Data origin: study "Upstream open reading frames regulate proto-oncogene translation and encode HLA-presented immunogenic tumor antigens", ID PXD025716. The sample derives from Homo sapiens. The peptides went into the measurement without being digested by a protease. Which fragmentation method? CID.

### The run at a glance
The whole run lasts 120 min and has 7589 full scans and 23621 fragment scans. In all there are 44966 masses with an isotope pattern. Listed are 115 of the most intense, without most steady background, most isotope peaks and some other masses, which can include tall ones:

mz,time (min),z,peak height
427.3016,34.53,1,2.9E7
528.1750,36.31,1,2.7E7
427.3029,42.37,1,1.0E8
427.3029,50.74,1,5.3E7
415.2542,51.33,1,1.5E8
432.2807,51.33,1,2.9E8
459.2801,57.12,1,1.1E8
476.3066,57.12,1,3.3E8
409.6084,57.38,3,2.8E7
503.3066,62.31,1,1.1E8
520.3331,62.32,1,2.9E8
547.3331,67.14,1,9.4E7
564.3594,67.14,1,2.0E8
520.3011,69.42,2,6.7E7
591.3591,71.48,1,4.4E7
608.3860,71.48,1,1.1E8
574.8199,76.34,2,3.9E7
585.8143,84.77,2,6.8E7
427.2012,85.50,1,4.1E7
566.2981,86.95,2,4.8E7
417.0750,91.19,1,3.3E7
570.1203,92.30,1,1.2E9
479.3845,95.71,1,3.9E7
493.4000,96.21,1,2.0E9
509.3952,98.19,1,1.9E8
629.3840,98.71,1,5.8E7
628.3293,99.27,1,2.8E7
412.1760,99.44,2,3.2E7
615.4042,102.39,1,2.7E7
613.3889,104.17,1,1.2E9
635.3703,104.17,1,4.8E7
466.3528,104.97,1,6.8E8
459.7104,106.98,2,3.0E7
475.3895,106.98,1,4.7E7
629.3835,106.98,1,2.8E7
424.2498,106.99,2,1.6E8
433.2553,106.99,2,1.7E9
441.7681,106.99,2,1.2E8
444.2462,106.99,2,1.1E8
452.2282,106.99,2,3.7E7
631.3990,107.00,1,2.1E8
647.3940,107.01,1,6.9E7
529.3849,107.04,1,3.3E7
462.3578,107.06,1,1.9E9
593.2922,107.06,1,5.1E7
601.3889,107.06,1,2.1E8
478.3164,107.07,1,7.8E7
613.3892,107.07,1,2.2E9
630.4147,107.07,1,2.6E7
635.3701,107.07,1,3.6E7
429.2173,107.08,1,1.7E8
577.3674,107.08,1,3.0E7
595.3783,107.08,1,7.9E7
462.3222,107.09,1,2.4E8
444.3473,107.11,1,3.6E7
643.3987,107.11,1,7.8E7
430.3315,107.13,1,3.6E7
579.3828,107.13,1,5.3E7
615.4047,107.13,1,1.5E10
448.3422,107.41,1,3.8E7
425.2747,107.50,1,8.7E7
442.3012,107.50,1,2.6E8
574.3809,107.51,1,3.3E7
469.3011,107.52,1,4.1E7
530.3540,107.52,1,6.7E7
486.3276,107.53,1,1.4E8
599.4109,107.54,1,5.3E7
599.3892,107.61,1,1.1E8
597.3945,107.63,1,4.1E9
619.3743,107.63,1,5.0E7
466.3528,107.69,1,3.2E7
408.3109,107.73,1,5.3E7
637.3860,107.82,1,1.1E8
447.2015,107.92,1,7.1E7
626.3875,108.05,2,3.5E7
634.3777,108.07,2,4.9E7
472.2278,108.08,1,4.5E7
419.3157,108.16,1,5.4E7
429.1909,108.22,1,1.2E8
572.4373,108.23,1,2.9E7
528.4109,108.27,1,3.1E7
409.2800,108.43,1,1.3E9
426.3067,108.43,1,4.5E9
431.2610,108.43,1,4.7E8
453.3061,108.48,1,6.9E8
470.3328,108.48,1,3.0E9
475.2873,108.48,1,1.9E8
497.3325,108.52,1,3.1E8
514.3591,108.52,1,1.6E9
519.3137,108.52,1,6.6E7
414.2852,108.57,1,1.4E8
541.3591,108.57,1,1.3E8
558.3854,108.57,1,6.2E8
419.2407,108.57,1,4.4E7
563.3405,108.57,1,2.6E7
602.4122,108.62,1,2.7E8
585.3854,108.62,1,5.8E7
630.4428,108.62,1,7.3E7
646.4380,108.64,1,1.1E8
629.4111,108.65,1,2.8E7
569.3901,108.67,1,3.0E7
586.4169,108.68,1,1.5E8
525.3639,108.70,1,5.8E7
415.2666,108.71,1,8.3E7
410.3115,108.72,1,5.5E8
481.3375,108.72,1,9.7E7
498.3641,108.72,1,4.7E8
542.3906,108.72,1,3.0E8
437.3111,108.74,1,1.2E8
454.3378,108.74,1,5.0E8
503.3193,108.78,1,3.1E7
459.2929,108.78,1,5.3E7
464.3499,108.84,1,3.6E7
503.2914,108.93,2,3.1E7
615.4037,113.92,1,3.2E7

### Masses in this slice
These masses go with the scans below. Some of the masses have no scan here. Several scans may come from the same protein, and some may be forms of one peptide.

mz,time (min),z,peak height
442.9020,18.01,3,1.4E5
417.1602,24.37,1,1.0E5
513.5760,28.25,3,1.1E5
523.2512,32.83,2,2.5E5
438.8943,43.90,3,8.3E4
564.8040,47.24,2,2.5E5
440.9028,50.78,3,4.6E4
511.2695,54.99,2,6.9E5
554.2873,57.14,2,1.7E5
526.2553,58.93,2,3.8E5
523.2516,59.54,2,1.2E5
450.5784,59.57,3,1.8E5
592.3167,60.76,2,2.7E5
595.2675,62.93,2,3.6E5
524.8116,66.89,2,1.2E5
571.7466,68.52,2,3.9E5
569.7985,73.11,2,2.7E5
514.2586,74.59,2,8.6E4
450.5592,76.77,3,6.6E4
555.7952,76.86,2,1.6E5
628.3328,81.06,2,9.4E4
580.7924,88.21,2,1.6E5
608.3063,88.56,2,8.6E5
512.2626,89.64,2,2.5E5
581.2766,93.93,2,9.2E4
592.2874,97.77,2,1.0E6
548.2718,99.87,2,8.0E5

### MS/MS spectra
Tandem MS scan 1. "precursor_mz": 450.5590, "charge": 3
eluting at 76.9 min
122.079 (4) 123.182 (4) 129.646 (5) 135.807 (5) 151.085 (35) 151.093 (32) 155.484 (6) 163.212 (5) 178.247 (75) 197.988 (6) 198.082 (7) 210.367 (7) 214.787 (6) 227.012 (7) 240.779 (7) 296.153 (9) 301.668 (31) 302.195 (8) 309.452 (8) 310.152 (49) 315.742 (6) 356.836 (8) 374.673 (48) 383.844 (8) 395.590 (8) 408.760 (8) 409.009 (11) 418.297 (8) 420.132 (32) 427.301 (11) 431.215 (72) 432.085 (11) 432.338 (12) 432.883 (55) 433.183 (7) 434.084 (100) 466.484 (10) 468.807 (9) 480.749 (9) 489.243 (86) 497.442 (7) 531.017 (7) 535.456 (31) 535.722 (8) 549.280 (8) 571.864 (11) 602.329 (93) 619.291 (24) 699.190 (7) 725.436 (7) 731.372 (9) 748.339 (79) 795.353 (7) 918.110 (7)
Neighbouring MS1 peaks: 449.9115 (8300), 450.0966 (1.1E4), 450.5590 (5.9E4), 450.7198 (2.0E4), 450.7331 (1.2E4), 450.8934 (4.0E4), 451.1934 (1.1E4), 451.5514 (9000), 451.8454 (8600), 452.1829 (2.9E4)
Putative peptide: REFWEIVHSF (99%)
Labelled peaks: 489.243 y4; 602.329 y5; 301.668 y5^2+; 731.372 y6; 619.291 b4; 310.152 b4^2+; 748.339 b5; 374.673 b5^2+; 431.215 b6^2+; 480.749 b7^2+; 549.280 b8^2+

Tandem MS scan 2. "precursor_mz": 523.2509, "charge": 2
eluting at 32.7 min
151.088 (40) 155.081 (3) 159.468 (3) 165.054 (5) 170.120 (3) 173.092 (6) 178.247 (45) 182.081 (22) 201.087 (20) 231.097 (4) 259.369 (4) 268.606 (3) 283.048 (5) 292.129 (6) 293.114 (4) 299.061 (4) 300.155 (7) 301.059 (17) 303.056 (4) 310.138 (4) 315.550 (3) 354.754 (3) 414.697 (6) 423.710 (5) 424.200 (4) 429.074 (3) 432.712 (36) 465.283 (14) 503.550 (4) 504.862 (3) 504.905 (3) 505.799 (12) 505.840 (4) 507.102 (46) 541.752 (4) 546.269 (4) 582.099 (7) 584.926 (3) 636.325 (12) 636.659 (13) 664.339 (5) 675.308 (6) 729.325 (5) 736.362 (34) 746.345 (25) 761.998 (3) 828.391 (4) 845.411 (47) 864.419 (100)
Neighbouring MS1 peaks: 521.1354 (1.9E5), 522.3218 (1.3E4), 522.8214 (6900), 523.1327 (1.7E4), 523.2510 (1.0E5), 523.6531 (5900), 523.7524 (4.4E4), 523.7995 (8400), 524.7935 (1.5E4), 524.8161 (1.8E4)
Putative peptide: AEVAEHVQY (99%)
Labelled peaks: 182.081 y1; 310.138 y2; 546.269 y4; 675.308 y5; 746.345 y6; 845.411 y7; 201.087 b2; 300.155 b3; 736.362 b7; 864.419 b8; 432.712 b8^2+; 292.129 y2-H2O; 293.114 y2-NH3; 729.325 y6-NH3; 828.391 y7-NH3; 414.697 y7-NH3^2+; 423.710 b8-H2O^2+; 424.200 b8-NH3^2+; 173.092 a2

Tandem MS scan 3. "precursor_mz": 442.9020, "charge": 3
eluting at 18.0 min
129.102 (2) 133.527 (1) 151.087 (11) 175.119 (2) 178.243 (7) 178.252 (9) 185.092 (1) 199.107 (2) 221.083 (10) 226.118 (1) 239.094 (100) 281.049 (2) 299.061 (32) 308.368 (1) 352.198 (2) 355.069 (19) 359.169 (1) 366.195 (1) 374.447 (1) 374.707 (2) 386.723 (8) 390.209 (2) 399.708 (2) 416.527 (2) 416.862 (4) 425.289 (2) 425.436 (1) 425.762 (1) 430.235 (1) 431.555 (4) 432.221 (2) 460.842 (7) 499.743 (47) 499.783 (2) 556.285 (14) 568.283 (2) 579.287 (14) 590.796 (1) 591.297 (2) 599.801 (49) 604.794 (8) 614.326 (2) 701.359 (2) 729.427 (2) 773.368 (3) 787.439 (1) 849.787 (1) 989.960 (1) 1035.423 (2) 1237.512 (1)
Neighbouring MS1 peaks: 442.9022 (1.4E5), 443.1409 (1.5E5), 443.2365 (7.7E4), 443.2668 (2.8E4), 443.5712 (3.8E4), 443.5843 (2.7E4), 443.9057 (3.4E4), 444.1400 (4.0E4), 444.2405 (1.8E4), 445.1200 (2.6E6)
Putative peptide: KSLPQGHFQER (99%)
Labelled peaks: 175.119 y1; 432.221 y3; 579.287 y4; 773.368 y6; 499.743 y8^2+; 556.285 y9^2+; 599.801 y10^2+; 374.707 b7^2+; 590.796 y10-H2O^2+; 199.107 b2-NH3; 366.195 b7-NH3^2+; 568.283 b10-NH3^2+

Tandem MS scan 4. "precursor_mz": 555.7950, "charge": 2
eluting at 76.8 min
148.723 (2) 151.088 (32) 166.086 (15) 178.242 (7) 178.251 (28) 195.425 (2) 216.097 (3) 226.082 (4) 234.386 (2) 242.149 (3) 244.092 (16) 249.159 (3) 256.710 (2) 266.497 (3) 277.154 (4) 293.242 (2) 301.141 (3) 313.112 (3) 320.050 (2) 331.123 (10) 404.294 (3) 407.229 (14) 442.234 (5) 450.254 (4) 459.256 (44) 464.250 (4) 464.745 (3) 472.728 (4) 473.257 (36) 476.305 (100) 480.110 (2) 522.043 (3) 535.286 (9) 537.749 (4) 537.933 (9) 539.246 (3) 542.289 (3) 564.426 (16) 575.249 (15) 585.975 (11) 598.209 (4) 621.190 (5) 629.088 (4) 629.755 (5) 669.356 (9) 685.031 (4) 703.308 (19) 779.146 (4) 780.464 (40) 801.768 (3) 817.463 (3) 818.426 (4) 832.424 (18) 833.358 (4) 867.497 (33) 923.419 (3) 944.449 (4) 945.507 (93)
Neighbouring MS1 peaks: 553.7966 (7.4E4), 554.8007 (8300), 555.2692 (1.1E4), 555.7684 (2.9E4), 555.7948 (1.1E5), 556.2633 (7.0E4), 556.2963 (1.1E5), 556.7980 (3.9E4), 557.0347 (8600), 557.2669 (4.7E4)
Putative peptide: NESPLKYLF (99%)
Labelled peaks: 166.086 y1; 442.234 y3; 780.464 y6; 867.497 y7; 244.092 b2; 331.123 b3; 669.356 b6; 832.424 b7; 945.507 b8; 473.257 b8^2+; 277.154 y4-NH3^2+; 226.082 b2-H2O; 313.112 b3-H2O; 464.250 b8-H2O^2+; 464.745 b8-NH3^2+; 216.097 a2

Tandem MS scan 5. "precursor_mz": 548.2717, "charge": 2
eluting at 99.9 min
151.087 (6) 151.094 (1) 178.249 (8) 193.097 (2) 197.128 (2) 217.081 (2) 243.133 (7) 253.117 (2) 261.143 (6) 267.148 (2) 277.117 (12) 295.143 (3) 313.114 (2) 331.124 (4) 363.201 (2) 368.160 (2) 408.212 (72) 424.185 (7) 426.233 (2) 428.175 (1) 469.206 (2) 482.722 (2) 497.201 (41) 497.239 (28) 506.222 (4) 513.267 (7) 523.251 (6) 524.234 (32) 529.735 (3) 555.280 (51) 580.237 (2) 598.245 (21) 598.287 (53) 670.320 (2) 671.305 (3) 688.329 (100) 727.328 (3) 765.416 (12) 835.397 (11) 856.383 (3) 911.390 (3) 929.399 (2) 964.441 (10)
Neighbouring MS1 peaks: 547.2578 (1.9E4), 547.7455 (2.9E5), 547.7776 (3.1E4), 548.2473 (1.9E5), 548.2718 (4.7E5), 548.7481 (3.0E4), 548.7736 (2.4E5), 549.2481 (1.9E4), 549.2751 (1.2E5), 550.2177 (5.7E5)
Putative peptide: SENPLFFEL (99%)
Labelled peaks: 261.143 y2; 408.212 y3; 555.280 y4; 765.416 y6; 217.081 b2; 331.124 b3; 428.175 b4; 688.329 b6; 835.397 b7; 964.441 b8; 243.133 y2-H2O; 313.114 b3-H2O; 523.251 b5-H2O; 524.234 b5-NH3; 670.320 b6-H2O; 671.305 b6-NH3; 267.148 FF-CO internal; 277.117 FE internal; 295.143 FF internal; 424.185 FFE internal

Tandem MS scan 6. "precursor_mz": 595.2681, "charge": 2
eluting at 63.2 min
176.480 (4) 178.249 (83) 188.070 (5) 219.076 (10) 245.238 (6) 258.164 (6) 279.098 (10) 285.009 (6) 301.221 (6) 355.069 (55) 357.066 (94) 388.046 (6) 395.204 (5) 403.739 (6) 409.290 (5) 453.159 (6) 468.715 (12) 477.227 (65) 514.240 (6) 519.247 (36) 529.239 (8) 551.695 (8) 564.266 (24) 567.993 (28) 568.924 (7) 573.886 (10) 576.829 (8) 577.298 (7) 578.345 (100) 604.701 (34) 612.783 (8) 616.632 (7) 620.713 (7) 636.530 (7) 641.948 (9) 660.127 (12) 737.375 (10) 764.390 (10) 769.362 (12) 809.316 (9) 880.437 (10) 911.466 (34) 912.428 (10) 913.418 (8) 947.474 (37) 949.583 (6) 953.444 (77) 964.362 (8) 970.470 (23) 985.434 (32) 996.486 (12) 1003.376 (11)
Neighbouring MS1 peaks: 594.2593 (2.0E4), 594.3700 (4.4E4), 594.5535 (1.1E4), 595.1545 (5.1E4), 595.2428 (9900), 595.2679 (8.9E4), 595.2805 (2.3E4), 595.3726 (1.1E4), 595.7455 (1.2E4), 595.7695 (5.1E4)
Putative peptide: none found

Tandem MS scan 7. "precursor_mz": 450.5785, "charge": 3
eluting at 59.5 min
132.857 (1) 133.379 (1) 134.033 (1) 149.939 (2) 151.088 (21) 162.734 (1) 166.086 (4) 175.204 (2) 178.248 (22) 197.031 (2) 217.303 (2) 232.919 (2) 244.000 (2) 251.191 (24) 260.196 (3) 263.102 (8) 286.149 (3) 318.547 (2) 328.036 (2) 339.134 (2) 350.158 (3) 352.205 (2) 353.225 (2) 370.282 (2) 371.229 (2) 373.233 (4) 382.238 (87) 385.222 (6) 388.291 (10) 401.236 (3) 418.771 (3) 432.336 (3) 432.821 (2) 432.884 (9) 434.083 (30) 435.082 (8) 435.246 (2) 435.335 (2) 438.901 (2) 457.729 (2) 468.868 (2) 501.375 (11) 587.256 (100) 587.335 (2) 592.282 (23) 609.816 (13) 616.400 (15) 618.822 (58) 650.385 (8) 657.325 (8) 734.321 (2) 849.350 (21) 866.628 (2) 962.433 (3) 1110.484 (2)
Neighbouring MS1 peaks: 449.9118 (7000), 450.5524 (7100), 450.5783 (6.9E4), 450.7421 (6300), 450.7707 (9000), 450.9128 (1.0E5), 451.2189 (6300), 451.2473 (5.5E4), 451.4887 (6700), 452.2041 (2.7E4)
Putative peptide: REWDFDLKKL (99%)
Labelled peaks: 260.196 y2; 388.291 y3; 501.375 y4; 251.191 y4^2+; 616.400 y5; 382.238 y6^2+; 286.149 b2; 587.256 b4; 734.321 b5; 849.350 b6; 962.433 b7; 609.816 b9^2+; 370.282 y3-H2O; 373.233 y6-H2O^2+; 263.102 DF internal

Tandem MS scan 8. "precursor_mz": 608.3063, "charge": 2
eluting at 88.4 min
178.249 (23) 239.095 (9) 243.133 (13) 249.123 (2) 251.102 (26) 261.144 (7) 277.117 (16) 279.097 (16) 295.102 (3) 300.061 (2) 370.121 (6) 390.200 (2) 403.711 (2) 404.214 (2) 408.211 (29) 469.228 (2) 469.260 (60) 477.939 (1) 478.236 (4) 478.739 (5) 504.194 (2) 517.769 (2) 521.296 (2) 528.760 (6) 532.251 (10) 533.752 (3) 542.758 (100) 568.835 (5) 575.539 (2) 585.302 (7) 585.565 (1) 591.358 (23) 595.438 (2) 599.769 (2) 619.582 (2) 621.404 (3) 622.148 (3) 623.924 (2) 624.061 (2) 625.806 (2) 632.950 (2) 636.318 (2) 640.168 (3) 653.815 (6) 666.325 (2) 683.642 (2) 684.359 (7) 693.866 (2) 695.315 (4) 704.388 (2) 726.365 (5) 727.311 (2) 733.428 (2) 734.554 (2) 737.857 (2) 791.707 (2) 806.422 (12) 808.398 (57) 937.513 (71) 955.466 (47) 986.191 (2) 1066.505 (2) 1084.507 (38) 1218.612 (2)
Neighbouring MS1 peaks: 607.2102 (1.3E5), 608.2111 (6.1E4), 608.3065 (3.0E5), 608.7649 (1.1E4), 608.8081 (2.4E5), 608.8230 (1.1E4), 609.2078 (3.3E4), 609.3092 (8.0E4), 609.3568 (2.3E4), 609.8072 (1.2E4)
Putative peptide: DYPRYLFEI (99%)
Labelled peaks: 261.144 y2; 408.211 y3; 521.296 y4; 684.359 y5; 937.513 y7; 469.260 y7^2+; 279.097 b2; 532.251 b4; 695.315 b5; 808.398 b6; 955.466 b7; 478.236 b7^2+; 1084.507 b8; 542.758 b8^2+; 243.133 y2-H2O; 390.200 y3-H2O; 469.228 b7-H2O^2+; 1066.505 b8-H2O; 533.752 b8-H2O^2+; 251.102 a2; 249.123 FE-CO internal; 277.117 FE internal; 806.422 PRYLFE internal; 478.739 b7^2+ 13C

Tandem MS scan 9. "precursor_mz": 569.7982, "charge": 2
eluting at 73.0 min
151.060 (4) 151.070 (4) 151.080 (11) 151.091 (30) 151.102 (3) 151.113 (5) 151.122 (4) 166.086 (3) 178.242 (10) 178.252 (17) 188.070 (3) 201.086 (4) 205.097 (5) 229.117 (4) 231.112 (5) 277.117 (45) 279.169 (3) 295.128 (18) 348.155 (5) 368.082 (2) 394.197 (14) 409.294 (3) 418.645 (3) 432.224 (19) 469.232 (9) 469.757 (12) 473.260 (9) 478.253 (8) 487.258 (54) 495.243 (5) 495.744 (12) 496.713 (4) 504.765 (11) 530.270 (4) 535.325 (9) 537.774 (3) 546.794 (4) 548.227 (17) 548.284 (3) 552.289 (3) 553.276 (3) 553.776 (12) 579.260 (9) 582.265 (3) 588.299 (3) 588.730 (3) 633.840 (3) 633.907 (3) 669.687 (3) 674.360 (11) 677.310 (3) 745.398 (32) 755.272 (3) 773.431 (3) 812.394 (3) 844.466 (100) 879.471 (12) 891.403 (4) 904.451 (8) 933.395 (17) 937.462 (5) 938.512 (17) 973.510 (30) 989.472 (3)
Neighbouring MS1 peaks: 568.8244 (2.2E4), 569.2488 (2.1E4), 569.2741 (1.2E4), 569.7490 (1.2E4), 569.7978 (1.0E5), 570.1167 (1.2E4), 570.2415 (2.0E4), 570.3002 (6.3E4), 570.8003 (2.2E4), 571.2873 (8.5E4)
Putative peptide: AEFGRIAVEF (99%)
Labelled peaks: 166.086 y1; 295.128 y2; 394.197 y3; 938.512 y8; 469.757 y8^2+; 201.086 b2; 348.155 b3; 674.360 b6; 745.398 b7; 844.466 b8; 973.510 b9; 487.258 b9^2+; 277.117 y2-H2O; 773.431 y7-H2O; 478.253 b9-H2O^2+; 205.097 FG internal; 229.117 VE internal

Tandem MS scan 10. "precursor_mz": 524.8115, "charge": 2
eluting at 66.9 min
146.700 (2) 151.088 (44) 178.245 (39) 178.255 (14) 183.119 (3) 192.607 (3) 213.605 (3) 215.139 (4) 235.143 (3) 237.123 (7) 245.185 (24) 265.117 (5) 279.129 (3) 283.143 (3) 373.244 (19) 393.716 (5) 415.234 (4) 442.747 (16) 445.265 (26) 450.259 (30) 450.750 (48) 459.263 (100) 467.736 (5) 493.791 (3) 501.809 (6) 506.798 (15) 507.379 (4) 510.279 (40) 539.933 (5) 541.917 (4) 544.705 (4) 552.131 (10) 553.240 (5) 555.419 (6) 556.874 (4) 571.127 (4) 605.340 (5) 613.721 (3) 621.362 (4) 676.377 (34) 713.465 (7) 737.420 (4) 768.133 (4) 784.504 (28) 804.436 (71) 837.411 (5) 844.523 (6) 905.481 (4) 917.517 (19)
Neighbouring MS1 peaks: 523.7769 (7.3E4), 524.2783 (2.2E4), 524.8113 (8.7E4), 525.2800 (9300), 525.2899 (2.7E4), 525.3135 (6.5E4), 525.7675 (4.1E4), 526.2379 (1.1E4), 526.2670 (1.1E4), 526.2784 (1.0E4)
Putative peptide: TYARLAQLL (99%)
Labelled peaks: 245.185 y2; 373.244 y3; 713.465 y6; 784.504 y7; 265.117 b2; 605.340 b5; 676.377 b6; 804.436 b7; 917.517 b8; 459.263 b8^2+; 393.716 b7-H2O^2+; 450.259 b8-H2O^2+; 450.750 b8-NH3^2+; 237.123 a2

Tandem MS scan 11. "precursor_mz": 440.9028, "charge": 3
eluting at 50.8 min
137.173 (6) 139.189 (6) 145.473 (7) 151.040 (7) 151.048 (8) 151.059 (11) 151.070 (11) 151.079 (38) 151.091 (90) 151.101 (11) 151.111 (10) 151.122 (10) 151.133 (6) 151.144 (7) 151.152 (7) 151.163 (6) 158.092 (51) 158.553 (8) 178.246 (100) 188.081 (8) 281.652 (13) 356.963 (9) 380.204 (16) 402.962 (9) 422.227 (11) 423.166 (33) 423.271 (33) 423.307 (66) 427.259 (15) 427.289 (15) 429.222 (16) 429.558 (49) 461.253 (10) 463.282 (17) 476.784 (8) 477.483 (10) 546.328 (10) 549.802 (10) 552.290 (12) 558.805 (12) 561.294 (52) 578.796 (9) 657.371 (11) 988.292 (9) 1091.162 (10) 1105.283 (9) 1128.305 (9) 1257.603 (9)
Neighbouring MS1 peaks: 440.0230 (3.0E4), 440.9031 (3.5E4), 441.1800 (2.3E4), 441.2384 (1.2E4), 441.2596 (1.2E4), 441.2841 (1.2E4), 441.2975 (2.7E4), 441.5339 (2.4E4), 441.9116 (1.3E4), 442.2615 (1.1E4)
Putative peptide: unassigned

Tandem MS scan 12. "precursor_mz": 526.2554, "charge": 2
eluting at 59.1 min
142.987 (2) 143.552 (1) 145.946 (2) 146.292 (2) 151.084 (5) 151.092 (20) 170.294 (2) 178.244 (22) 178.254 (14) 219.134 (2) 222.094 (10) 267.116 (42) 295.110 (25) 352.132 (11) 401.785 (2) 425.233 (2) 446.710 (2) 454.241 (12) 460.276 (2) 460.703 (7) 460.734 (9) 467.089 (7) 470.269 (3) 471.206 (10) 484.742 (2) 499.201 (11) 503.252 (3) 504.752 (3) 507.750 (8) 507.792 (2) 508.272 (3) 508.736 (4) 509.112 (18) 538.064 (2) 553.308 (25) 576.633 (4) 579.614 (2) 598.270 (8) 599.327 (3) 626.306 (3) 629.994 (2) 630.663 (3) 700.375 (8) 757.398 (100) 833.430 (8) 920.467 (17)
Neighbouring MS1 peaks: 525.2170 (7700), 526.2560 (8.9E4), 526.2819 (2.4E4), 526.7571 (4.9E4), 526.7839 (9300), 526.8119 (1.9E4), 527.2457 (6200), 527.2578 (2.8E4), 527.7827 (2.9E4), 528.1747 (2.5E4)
Putative peptide: MYGFVNHAL (99%)
Labelled peaks: 454.241 y4; 553.308 y5; 700.375 y6; 757.398 y7; 920.467 y8; 460.734 y8^2+; 295.110 b2; 352.132 b3; 499.201 b4; 598.270 b5; 460.703 b8^2+; 267.116 a2; 471.206 a4

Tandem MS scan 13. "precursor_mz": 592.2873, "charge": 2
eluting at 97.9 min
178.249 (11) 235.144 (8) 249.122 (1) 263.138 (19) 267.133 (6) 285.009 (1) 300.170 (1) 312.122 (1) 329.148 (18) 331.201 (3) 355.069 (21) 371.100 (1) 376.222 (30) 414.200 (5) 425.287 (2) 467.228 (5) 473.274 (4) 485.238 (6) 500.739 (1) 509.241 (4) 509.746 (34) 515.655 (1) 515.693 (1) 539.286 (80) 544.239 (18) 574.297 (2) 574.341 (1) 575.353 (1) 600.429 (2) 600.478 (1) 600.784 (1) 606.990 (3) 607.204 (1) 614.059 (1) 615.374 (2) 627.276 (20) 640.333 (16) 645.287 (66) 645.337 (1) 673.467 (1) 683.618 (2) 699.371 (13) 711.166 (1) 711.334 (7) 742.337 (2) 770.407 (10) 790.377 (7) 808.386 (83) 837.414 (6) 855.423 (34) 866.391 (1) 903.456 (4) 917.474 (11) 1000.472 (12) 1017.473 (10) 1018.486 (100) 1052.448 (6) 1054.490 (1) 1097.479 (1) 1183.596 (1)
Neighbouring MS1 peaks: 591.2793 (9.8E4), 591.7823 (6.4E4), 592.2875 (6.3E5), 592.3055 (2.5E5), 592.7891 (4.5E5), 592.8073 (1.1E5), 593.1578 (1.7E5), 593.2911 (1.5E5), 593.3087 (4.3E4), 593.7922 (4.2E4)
Putative peptide: IWDETPLYF (99%)
Labelled peaks: 329.148 y2; 539.286 y4; 640.333 y5; 300.170 b2; 544.239 b4; 645.287 b5; 742.337 b6; 855.423 b7; 1018.486 b8; 866.391 y7-H2O; 627.276 b5-H2O; 837.414 b7-H2O; 1000.472 b8-H2O
Probable second peptide in the scan: VYLPPEAFTF (2+, m/z 592.31): 263.138 b2; 267.133 y2; 376.222 b3; 414.200 y3; 473.274 b4; 485.238 y4; 699.371 b6; 711.334 y6; 770.407 b7; 808.386 y7; 917.474 b8

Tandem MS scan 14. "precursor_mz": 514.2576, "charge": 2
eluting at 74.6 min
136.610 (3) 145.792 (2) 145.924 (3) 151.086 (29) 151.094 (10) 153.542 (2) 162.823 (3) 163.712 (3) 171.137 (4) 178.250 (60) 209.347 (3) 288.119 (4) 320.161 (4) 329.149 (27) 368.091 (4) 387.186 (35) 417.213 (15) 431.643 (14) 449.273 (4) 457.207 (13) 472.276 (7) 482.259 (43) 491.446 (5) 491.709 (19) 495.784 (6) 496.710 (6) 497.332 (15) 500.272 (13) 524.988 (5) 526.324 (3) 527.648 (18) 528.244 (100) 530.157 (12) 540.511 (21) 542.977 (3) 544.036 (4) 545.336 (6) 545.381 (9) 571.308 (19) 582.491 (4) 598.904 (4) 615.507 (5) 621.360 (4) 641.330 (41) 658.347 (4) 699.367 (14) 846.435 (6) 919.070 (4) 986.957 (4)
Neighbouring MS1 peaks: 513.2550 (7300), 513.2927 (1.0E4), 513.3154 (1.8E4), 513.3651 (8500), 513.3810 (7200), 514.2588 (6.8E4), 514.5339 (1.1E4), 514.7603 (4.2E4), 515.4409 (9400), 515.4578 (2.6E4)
Putative peptide: SEAVIAQFY (99%)
Labelled peaks: 329.149 y2; 457.207 y3; 528.244 y4; 641.330 y5; 288.119 b3; 387.186 b4; 500.272 b5; 571.308 b6; 699.367 b7; 846.435 b8; 482.259 b5-H2O; 472.276 a5

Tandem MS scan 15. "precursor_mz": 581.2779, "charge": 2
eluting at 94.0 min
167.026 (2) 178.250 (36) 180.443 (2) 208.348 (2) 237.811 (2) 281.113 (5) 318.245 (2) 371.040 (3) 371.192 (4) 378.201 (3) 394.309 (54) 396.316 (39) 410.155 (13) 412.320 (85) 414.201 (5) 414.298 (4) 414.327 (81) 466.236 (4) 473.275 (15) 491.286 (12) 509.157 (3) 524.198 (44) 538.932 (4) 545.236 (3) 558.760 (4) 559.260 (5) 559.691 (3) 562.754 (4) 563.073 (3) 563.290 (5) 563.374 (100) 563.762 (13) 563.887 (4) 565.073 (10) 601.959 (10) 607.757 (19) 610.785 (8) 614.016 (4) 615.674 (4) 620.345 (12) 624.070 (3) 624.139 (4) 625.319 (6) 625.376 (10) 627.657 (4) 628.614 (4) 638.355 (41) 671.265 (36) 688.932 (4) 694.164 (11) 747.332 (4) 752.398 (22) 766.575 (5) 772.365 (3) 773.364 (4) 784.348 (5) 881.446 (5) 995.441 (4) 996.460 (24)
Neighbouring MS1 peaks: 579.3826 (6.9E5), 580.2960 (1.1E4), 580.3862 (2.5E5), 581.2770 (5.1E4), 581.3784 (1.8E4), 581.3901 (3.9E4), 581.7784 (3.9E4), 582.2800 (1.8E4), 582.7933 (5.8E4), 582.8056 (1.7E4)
Putative peptide: IYTIFNEDF (99%)
Labelled peaks: 281.113 y2; 410.155 y3; 524.198 y4; 671.265 y5; 784.348 y6; 378.201 b3; 491.286 b4; 638.355 b5; 752.398 b6; 881.446 b7; 996.460 b8; 473.275 b4-H2O; 620.345 b5-H2O

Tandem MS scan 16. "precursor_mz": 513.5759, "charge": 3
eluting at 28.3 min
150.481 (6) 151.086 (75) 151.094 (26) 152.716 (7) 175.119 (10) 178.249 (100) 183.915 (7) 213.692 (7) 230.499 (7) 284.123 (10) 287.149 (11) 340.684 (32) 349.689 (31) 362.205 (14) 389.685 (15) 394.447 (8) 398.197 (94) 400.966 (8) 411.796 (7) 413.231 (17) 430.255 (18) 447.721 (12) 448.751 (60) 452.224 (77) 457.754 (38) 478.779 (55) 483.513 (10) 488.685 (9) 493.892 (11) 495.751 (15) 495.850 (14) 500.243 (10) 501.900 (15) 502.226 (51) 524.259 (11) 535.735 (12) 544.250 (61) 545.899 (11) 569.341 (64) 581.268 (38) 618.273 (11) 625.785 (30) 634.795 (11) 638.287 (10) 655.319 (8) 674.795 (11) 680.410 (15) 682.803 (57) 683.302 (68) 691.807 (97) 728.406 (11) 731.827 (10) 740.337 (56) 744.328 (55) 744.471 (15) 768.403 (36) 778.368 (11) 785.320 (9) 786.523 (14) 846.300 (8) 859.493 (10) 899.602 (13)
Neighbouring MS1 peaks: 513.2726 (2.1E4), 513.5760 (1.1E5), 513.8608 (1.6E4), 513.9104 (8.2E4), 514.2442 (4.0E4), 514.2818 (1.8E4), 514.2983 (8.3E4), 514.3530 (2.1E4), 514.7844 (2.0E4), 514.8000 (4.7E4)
Putative peptide: RFYGRDYEYNR (99%)
Labelled peaks: 175.119 y1; 452.224 y3; 581.268 y4; 744.328 y5; 618.273 y9^2+; 691.807 y10^2+; 524.259 b4; 340.684 b5^2+; 398.197 b6^2+; 544.250 b8^2+; 625.785 b9^2+; 682.803 b10^2+; 287.149 b2-NH3; 778.368 b6-NH3; 389.685 b6-NH3^2+; 535.735 b8-NH3^2+; 683.302 b10^2+ 13C

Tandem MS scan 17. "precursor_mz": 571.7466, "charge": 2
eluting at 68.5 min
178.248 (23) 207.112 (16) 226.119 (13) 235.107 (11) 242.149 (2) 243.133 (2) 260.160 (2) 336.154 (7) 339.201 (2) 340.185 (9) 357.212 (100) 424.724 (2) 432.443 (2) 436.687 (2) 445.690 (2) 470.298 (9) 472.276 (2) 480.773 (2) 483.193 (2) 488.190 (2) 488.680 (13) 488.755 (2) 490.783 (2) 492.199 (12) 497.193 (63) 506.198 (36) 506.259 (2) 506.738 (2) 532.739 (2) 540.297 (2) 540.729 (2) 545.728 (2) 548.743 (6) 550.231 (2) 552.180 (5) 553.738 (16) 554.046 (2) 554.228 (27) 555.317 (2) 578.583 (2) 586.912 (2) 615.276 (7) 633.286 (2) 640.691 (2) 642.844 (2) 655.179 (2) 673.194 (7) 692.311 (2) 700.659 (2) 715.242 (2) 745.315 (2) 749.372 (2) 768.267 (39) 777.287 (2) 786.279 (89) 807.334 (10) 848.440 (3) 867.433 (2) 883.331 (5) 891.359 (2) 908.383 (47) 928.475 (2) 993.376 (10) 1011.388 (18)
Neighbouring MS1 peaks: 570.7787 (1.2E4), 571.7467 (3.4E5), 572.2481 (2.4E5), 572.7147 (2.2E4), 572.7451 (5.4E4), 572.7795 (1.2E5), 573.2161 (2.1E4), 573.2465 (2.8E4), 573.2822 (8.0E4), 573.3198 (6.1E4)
Putative peptide: FSQEEWTCL (45%)
Labelled peaks: 336.154 y3; 235.107 b2; 492.199 b4; 807.334 b6; 908.383 b7; 1011.388 b8; 891.359 b7-NH3; 993.376 b8-H2O; 207.112 a2

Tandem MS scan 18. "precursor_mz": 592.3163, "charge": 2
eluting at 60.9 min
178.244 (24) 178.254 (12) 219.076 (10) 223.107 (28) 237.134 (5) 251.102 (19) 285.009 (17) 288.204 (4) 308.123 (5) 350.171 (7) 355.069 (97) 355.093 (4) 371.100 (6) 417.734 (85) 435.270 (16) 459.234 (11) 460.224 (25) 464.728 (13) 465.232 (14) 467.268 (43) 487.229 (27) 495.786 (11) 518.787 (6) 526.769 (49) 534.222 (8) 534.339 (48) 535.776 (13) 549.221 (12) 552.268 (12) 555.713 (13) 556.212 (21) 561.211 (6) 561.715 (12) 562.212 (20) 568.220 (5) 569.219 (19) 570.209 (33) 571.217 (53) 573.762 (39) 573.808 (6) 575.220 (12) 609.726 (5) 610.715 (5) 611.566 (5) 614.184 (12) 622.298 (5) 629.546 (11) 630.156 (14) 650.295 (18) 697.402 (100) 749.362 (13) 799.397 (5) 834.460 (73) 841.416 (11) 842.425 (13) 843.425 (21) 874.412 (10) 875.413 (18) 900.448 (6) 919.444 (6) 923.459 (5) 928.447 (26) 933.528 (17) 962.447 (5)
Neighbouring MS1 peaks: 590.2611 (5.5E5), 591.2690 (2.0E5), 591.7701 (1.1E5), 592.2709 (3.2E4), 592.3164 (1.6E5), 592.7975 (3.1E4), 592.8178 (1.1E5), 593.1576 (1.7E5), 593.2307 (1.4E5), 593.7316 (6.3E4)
Putative peptide: SYVHYVFRL (99%)
Labelled peaks: 288.204 y2; 435.270 y3; 534.339 y4; 697.402 y5; 834.460 y6; 417.734 y6^2+; 933.528 y7; 467.268 y7^2+; 251.102 b2; 350.171 b3; 487.229 b4; 650.295 b5; 749.362 b6; 526.769 b8^2+; 223.107 a2; 459.234 a4; 622.298 a5; 237.134 VH internal

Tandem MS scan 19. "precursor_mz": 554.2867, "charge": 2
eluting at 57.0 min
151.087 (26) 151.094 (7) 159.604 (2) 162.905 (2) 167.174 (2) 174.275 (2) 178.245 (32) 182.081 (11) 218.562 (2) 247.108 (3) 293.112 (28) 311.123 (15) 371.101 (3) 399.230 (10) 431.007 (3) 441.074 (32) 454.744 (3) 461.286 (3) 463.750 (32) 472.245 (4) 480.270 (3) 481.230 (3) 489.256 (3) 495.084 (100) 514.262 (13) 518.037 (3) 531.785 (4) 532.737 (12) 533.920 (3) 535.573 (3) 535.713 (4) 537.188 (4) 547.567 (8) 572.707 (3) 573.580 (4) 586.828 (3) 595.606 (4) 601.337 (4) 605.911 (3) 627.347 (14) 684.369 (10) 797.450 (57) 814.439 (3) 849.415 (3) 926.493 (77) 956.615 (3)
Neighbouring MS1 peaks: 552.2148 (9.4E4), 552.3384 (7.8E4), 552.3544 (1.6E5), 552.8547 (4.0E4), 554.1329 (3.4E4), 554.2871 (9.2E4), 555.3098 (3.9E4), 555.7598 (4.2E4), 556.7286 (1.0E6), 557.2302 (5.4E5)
Putative peptide: REVELGLEY (95%)
Labelled peaks: 182.081 y1; 311.123 y2; 481.230 y4; 514.262 b4; 627.347 b5; 684.369 b6; 797.450 b7; 399.230 b7^2+; 926.493 b8; 463.750 b8^2+; 293.112 y2-H2O; 454.744 b8-H2O^2+

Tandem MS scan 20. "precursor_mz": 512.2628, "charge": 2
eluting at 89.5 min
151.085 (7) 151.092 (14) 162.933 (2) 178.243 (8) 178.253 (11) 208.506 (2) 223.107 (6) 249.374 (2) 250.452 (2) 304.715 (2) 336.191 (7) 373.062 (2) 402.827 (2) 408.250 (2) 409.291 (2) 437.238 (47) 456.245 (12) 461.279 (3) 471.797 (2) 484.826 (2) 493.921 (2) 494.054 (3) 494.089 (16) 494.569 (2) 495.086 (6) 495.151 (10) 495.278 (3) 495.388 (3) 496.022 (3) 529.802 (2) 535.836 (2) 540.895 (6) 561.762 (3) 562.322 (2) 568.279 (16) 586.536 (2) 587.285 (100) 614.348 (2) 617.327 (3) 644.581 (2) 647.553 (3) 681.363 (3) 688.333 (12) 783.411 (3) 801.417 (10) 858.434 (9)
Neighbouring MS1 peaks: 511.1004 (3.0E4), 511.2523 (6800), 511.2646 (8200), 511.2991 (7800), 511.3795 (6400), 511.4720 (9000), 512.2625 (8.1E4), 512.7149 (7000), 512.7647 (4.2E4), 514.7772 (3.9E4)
Putative peptide: NEVIMTIGF (99%)
Labelled peaks: 223.107 y2; 336.191 y3; 437.238 y4; 568.279 y5; 681.363 y6; 456.245 b4; 587.285 b5; 688.333 b6; 801.417 b7; 858.434 b8; 783.411 b7-H2O

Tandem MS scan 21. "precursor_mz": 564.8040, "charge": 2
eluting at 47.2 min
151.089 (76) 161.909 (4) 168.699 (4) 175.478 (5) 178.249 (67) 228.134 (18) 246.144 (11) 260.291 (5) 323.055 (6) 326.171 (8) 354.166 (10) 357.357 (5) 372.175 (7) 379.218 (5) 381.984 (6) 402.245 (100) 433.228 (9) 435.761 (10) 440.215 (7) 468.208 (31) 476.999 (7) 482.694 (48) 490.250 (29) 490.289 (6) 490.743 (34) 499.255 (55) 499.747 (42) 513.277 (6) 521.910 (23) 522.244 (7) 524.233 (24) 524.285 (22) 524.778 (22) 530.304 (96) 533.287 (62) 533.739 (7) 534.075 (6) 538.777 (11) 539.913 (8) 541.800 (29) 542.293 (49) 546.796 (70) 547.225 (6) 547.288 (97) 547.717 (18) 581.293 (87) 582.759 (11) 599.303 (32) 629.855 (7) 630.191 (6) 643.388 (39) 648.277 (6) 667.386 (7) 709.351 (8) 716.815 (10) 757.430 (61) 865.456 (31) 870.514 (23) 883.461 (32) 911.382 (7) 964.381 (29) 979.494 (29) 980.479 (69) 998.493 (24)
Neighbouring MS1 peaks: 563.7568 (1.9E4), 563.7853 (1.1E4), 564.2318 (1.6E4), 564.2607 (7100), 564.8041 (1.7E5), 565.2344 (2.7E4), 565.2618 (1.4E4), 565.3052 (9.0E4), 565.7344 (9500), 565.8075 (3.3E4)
Putative peptide: EEINLQRNI (99%)
Labelled peaks: 246.144 y2; 402.245 y3; 530.304 y4; 643.388 y5; 757.430 y6; 379.218 y6^2+; 870.514 y7; 435.761 y7^2+; 372.175 b3; 599.303 b5; 883.461 b7; 499.255 b8^2+; 228.134 y2-H2O; 513.277 y4-NH3; 354.166 b3-H2O; 468.208 b4-H2O; 581.293 b5-H2O; 709.351 b6-H2O; 865.456 b7-H2O; 433.228 b7-H2O^2+; 979.494 b8-H2O; 980.479 b8-NH3; 490.250 b8-H2O^2+; 490.743 b8-NH3^2+

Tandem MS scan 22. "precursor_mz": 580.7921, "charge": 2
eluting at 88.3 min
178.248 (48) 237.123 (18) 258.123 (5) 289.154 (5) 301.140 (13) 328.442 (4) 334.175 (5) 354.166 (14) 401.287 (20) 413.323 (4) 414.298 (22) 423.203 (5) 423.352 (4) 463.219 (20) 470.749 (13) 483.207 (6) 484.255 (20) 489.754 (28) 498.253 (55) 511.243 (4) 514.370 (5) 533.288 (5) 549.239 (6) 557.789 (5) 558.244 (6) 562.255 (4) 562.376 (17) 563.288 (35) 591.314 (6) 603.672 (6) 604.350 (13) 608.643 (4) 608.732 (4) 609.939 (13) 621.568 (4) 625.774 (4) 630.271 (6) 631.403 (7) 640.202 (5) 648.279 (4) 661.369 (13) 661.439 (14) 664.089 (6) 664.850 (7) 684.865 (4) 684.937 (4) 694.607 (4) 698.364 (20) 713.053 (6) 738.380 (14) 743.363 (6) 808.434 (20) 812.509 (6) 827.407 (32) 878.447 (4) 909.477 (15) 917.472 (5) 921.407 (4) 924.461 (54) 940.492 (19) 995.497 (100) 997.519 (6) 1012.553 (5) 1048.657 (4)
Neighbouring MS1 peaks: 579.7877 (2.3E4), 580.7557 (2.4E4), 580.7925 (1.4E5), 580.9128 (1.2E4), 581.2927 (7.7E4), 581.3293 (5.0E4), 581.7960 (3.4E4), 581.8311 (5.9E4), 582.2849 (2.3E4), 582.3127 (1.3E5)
Putative peptide: YGLEKFWAF (99%)
Labelled peaks: 237.123 y2; 423.203 y3; 698.364 y5; 827.407 y6; 940.492 y7; 470.749 y7^2+; 997.519 y8; 334.175 b3; 463.219 b4; 591.314 b5; 738.380 b6; 924.461 b7; 995.497 b8; 498.253 b8^2+; 258.123 WA internal; 533.288 KFWA internal
Probable second peptide in the scan: RYLDLFTSF (2+, m/z 581.30): 354.166 y3; 661.369 b5; 808.434 b6; 909.477 b7

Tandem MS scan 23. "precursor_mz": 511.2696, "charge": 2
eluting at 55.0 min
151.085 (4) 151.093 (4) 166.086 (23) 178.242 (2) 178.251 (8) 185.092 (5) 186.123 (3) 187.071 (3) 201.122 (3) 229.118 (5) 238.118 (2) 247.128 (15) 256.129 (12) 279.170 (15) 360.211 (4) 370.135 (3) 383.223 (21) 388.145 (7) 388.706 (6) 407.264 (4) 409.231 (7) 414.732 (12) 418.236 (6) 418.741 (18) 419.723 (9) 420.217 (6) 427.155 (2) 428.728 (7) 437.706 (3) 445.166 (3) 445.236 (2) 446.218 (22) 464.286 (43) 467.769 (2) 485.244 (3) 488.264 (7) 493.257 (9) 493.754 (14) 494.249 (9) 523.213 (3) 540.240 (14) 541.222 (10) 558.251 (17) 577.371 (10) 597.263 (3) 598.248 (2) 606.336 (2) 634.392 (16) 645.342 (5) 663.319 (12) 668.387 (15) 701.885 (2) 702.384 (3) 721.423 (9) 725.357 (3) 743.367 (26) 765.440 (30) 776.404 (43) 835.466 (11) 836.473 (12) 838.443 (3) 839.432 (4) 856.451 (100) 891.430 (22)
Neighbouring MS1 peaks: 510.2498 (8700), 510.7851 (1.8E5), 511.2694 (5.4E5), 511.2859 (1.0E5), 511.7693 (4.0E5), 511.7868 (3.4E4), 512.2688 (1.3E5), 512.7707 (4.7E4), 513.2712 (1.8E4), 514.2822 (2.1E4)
Putative peptide: GENSGIGKLF (99%)
Labelled peaks: 166.086 y1; 279.170 y2; 407.264 y3; 464.286 y4; 577.371 y5; 634.392 y6; 721.423 y7; 835.466 y8; 418.236 y8^2+; 187.071 b2; 388.145 b4; 445.166 b5; 558.251 b6; 743.367 b8; 856.451 b9; 428.728 b9^2+; 409.231 y8-H2O^2+; 370.135 b4-H2O; 427.155 b5-H2O; 540.240 b6-H2O; 541.222 b6-NH3; 597.263 b7-H2O; 598.248 b7-NH3; 725.357 b8-H2O; 838.443 b9-H2O; 419.723 b9-H2O^2+; 420.217 b9-NH3^2+; 186.123 GK internal; 836.473 y8 13C
Probable second peptide in the scan: HPNSNLLDL (2+, m/z 511.77): 247.128 y2; 360.211 y3; 663.319 b6; 776.404 b7; 891.430 b8

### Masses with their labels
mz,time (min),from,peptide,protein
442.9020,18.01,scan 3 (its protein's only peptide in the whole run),KSLPQGHFQER,TTF2 (rests on one peptide)
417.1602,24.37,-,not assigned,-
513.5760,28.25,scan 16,RFYGRDYEYNR,HNRNPUL2
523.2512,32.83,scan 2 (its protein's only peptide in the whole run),AEVAEHVQY,GMNN (rests on one peptide)
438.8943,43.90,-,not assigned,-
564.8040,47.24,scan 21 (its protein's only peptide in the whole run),EEINLQRNI,MCPH1 (rests on one peptide)
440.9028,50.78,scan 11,not assigned,-
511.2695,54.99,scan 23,GENSGIGKLF,MIS18BP1
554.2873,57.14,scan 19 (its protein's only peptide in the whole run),REVELGLEY,CBY1 (rests on one peptide)
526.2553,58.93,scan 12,MYGFVNHAL,GUCY1B1
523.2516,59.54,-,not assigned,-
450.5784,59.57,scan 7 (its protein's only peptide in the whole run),REWDFDLKKL,TMA16 (rests on one peptide)
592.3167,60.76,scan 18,SYVHYVFRL,DOCK8
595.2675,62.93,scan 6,not assigned,-
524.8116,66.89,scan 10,TYARLAQLL,USP19
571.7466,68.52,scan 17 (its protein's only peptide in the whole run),FSQEEWTCL (only a guess),"ZNF347 (or a close relative), if the peptide is right (rests on one peptide)"
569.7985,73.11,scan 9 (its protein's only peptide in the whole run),AEFGRIAVEF,COMMD2 (rests on one peptide)
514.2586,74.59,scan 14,SEAVIAQFY,SORL1
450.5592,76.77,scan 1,REFWEIVHSF,UBE3A
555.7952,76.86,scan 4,NESPLKYLF,UBE3A
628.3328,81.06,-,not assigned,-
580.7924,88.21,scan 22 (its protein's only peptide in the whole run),YGLEKFWAF,LARP1 (rests on one peptide)
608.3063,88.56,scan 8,DYPRYLFEI,BLTP2
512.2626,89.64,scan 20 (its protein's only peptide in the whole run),NEVIMTIGF,EIF2B2 (rests on one peptide)
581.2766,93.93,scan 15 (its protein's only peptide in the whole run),IYTIFNEDF,HTR1F (rests on one peptide)
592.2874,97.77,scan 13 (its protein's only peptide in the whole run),IWDETPLYF,NQO1 (rests on one peptide)
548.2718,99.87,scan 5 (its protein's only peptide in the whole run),SENPLFFEL,ZNF654 (rests on one peptide)

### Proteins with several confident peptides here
- Scans 1 and 4: 2 peptides of Ubiquitin-protein ligase E3A (UBE3A, Q05086). These scans cover residues 742-750 and 788-797 of its 875 residues.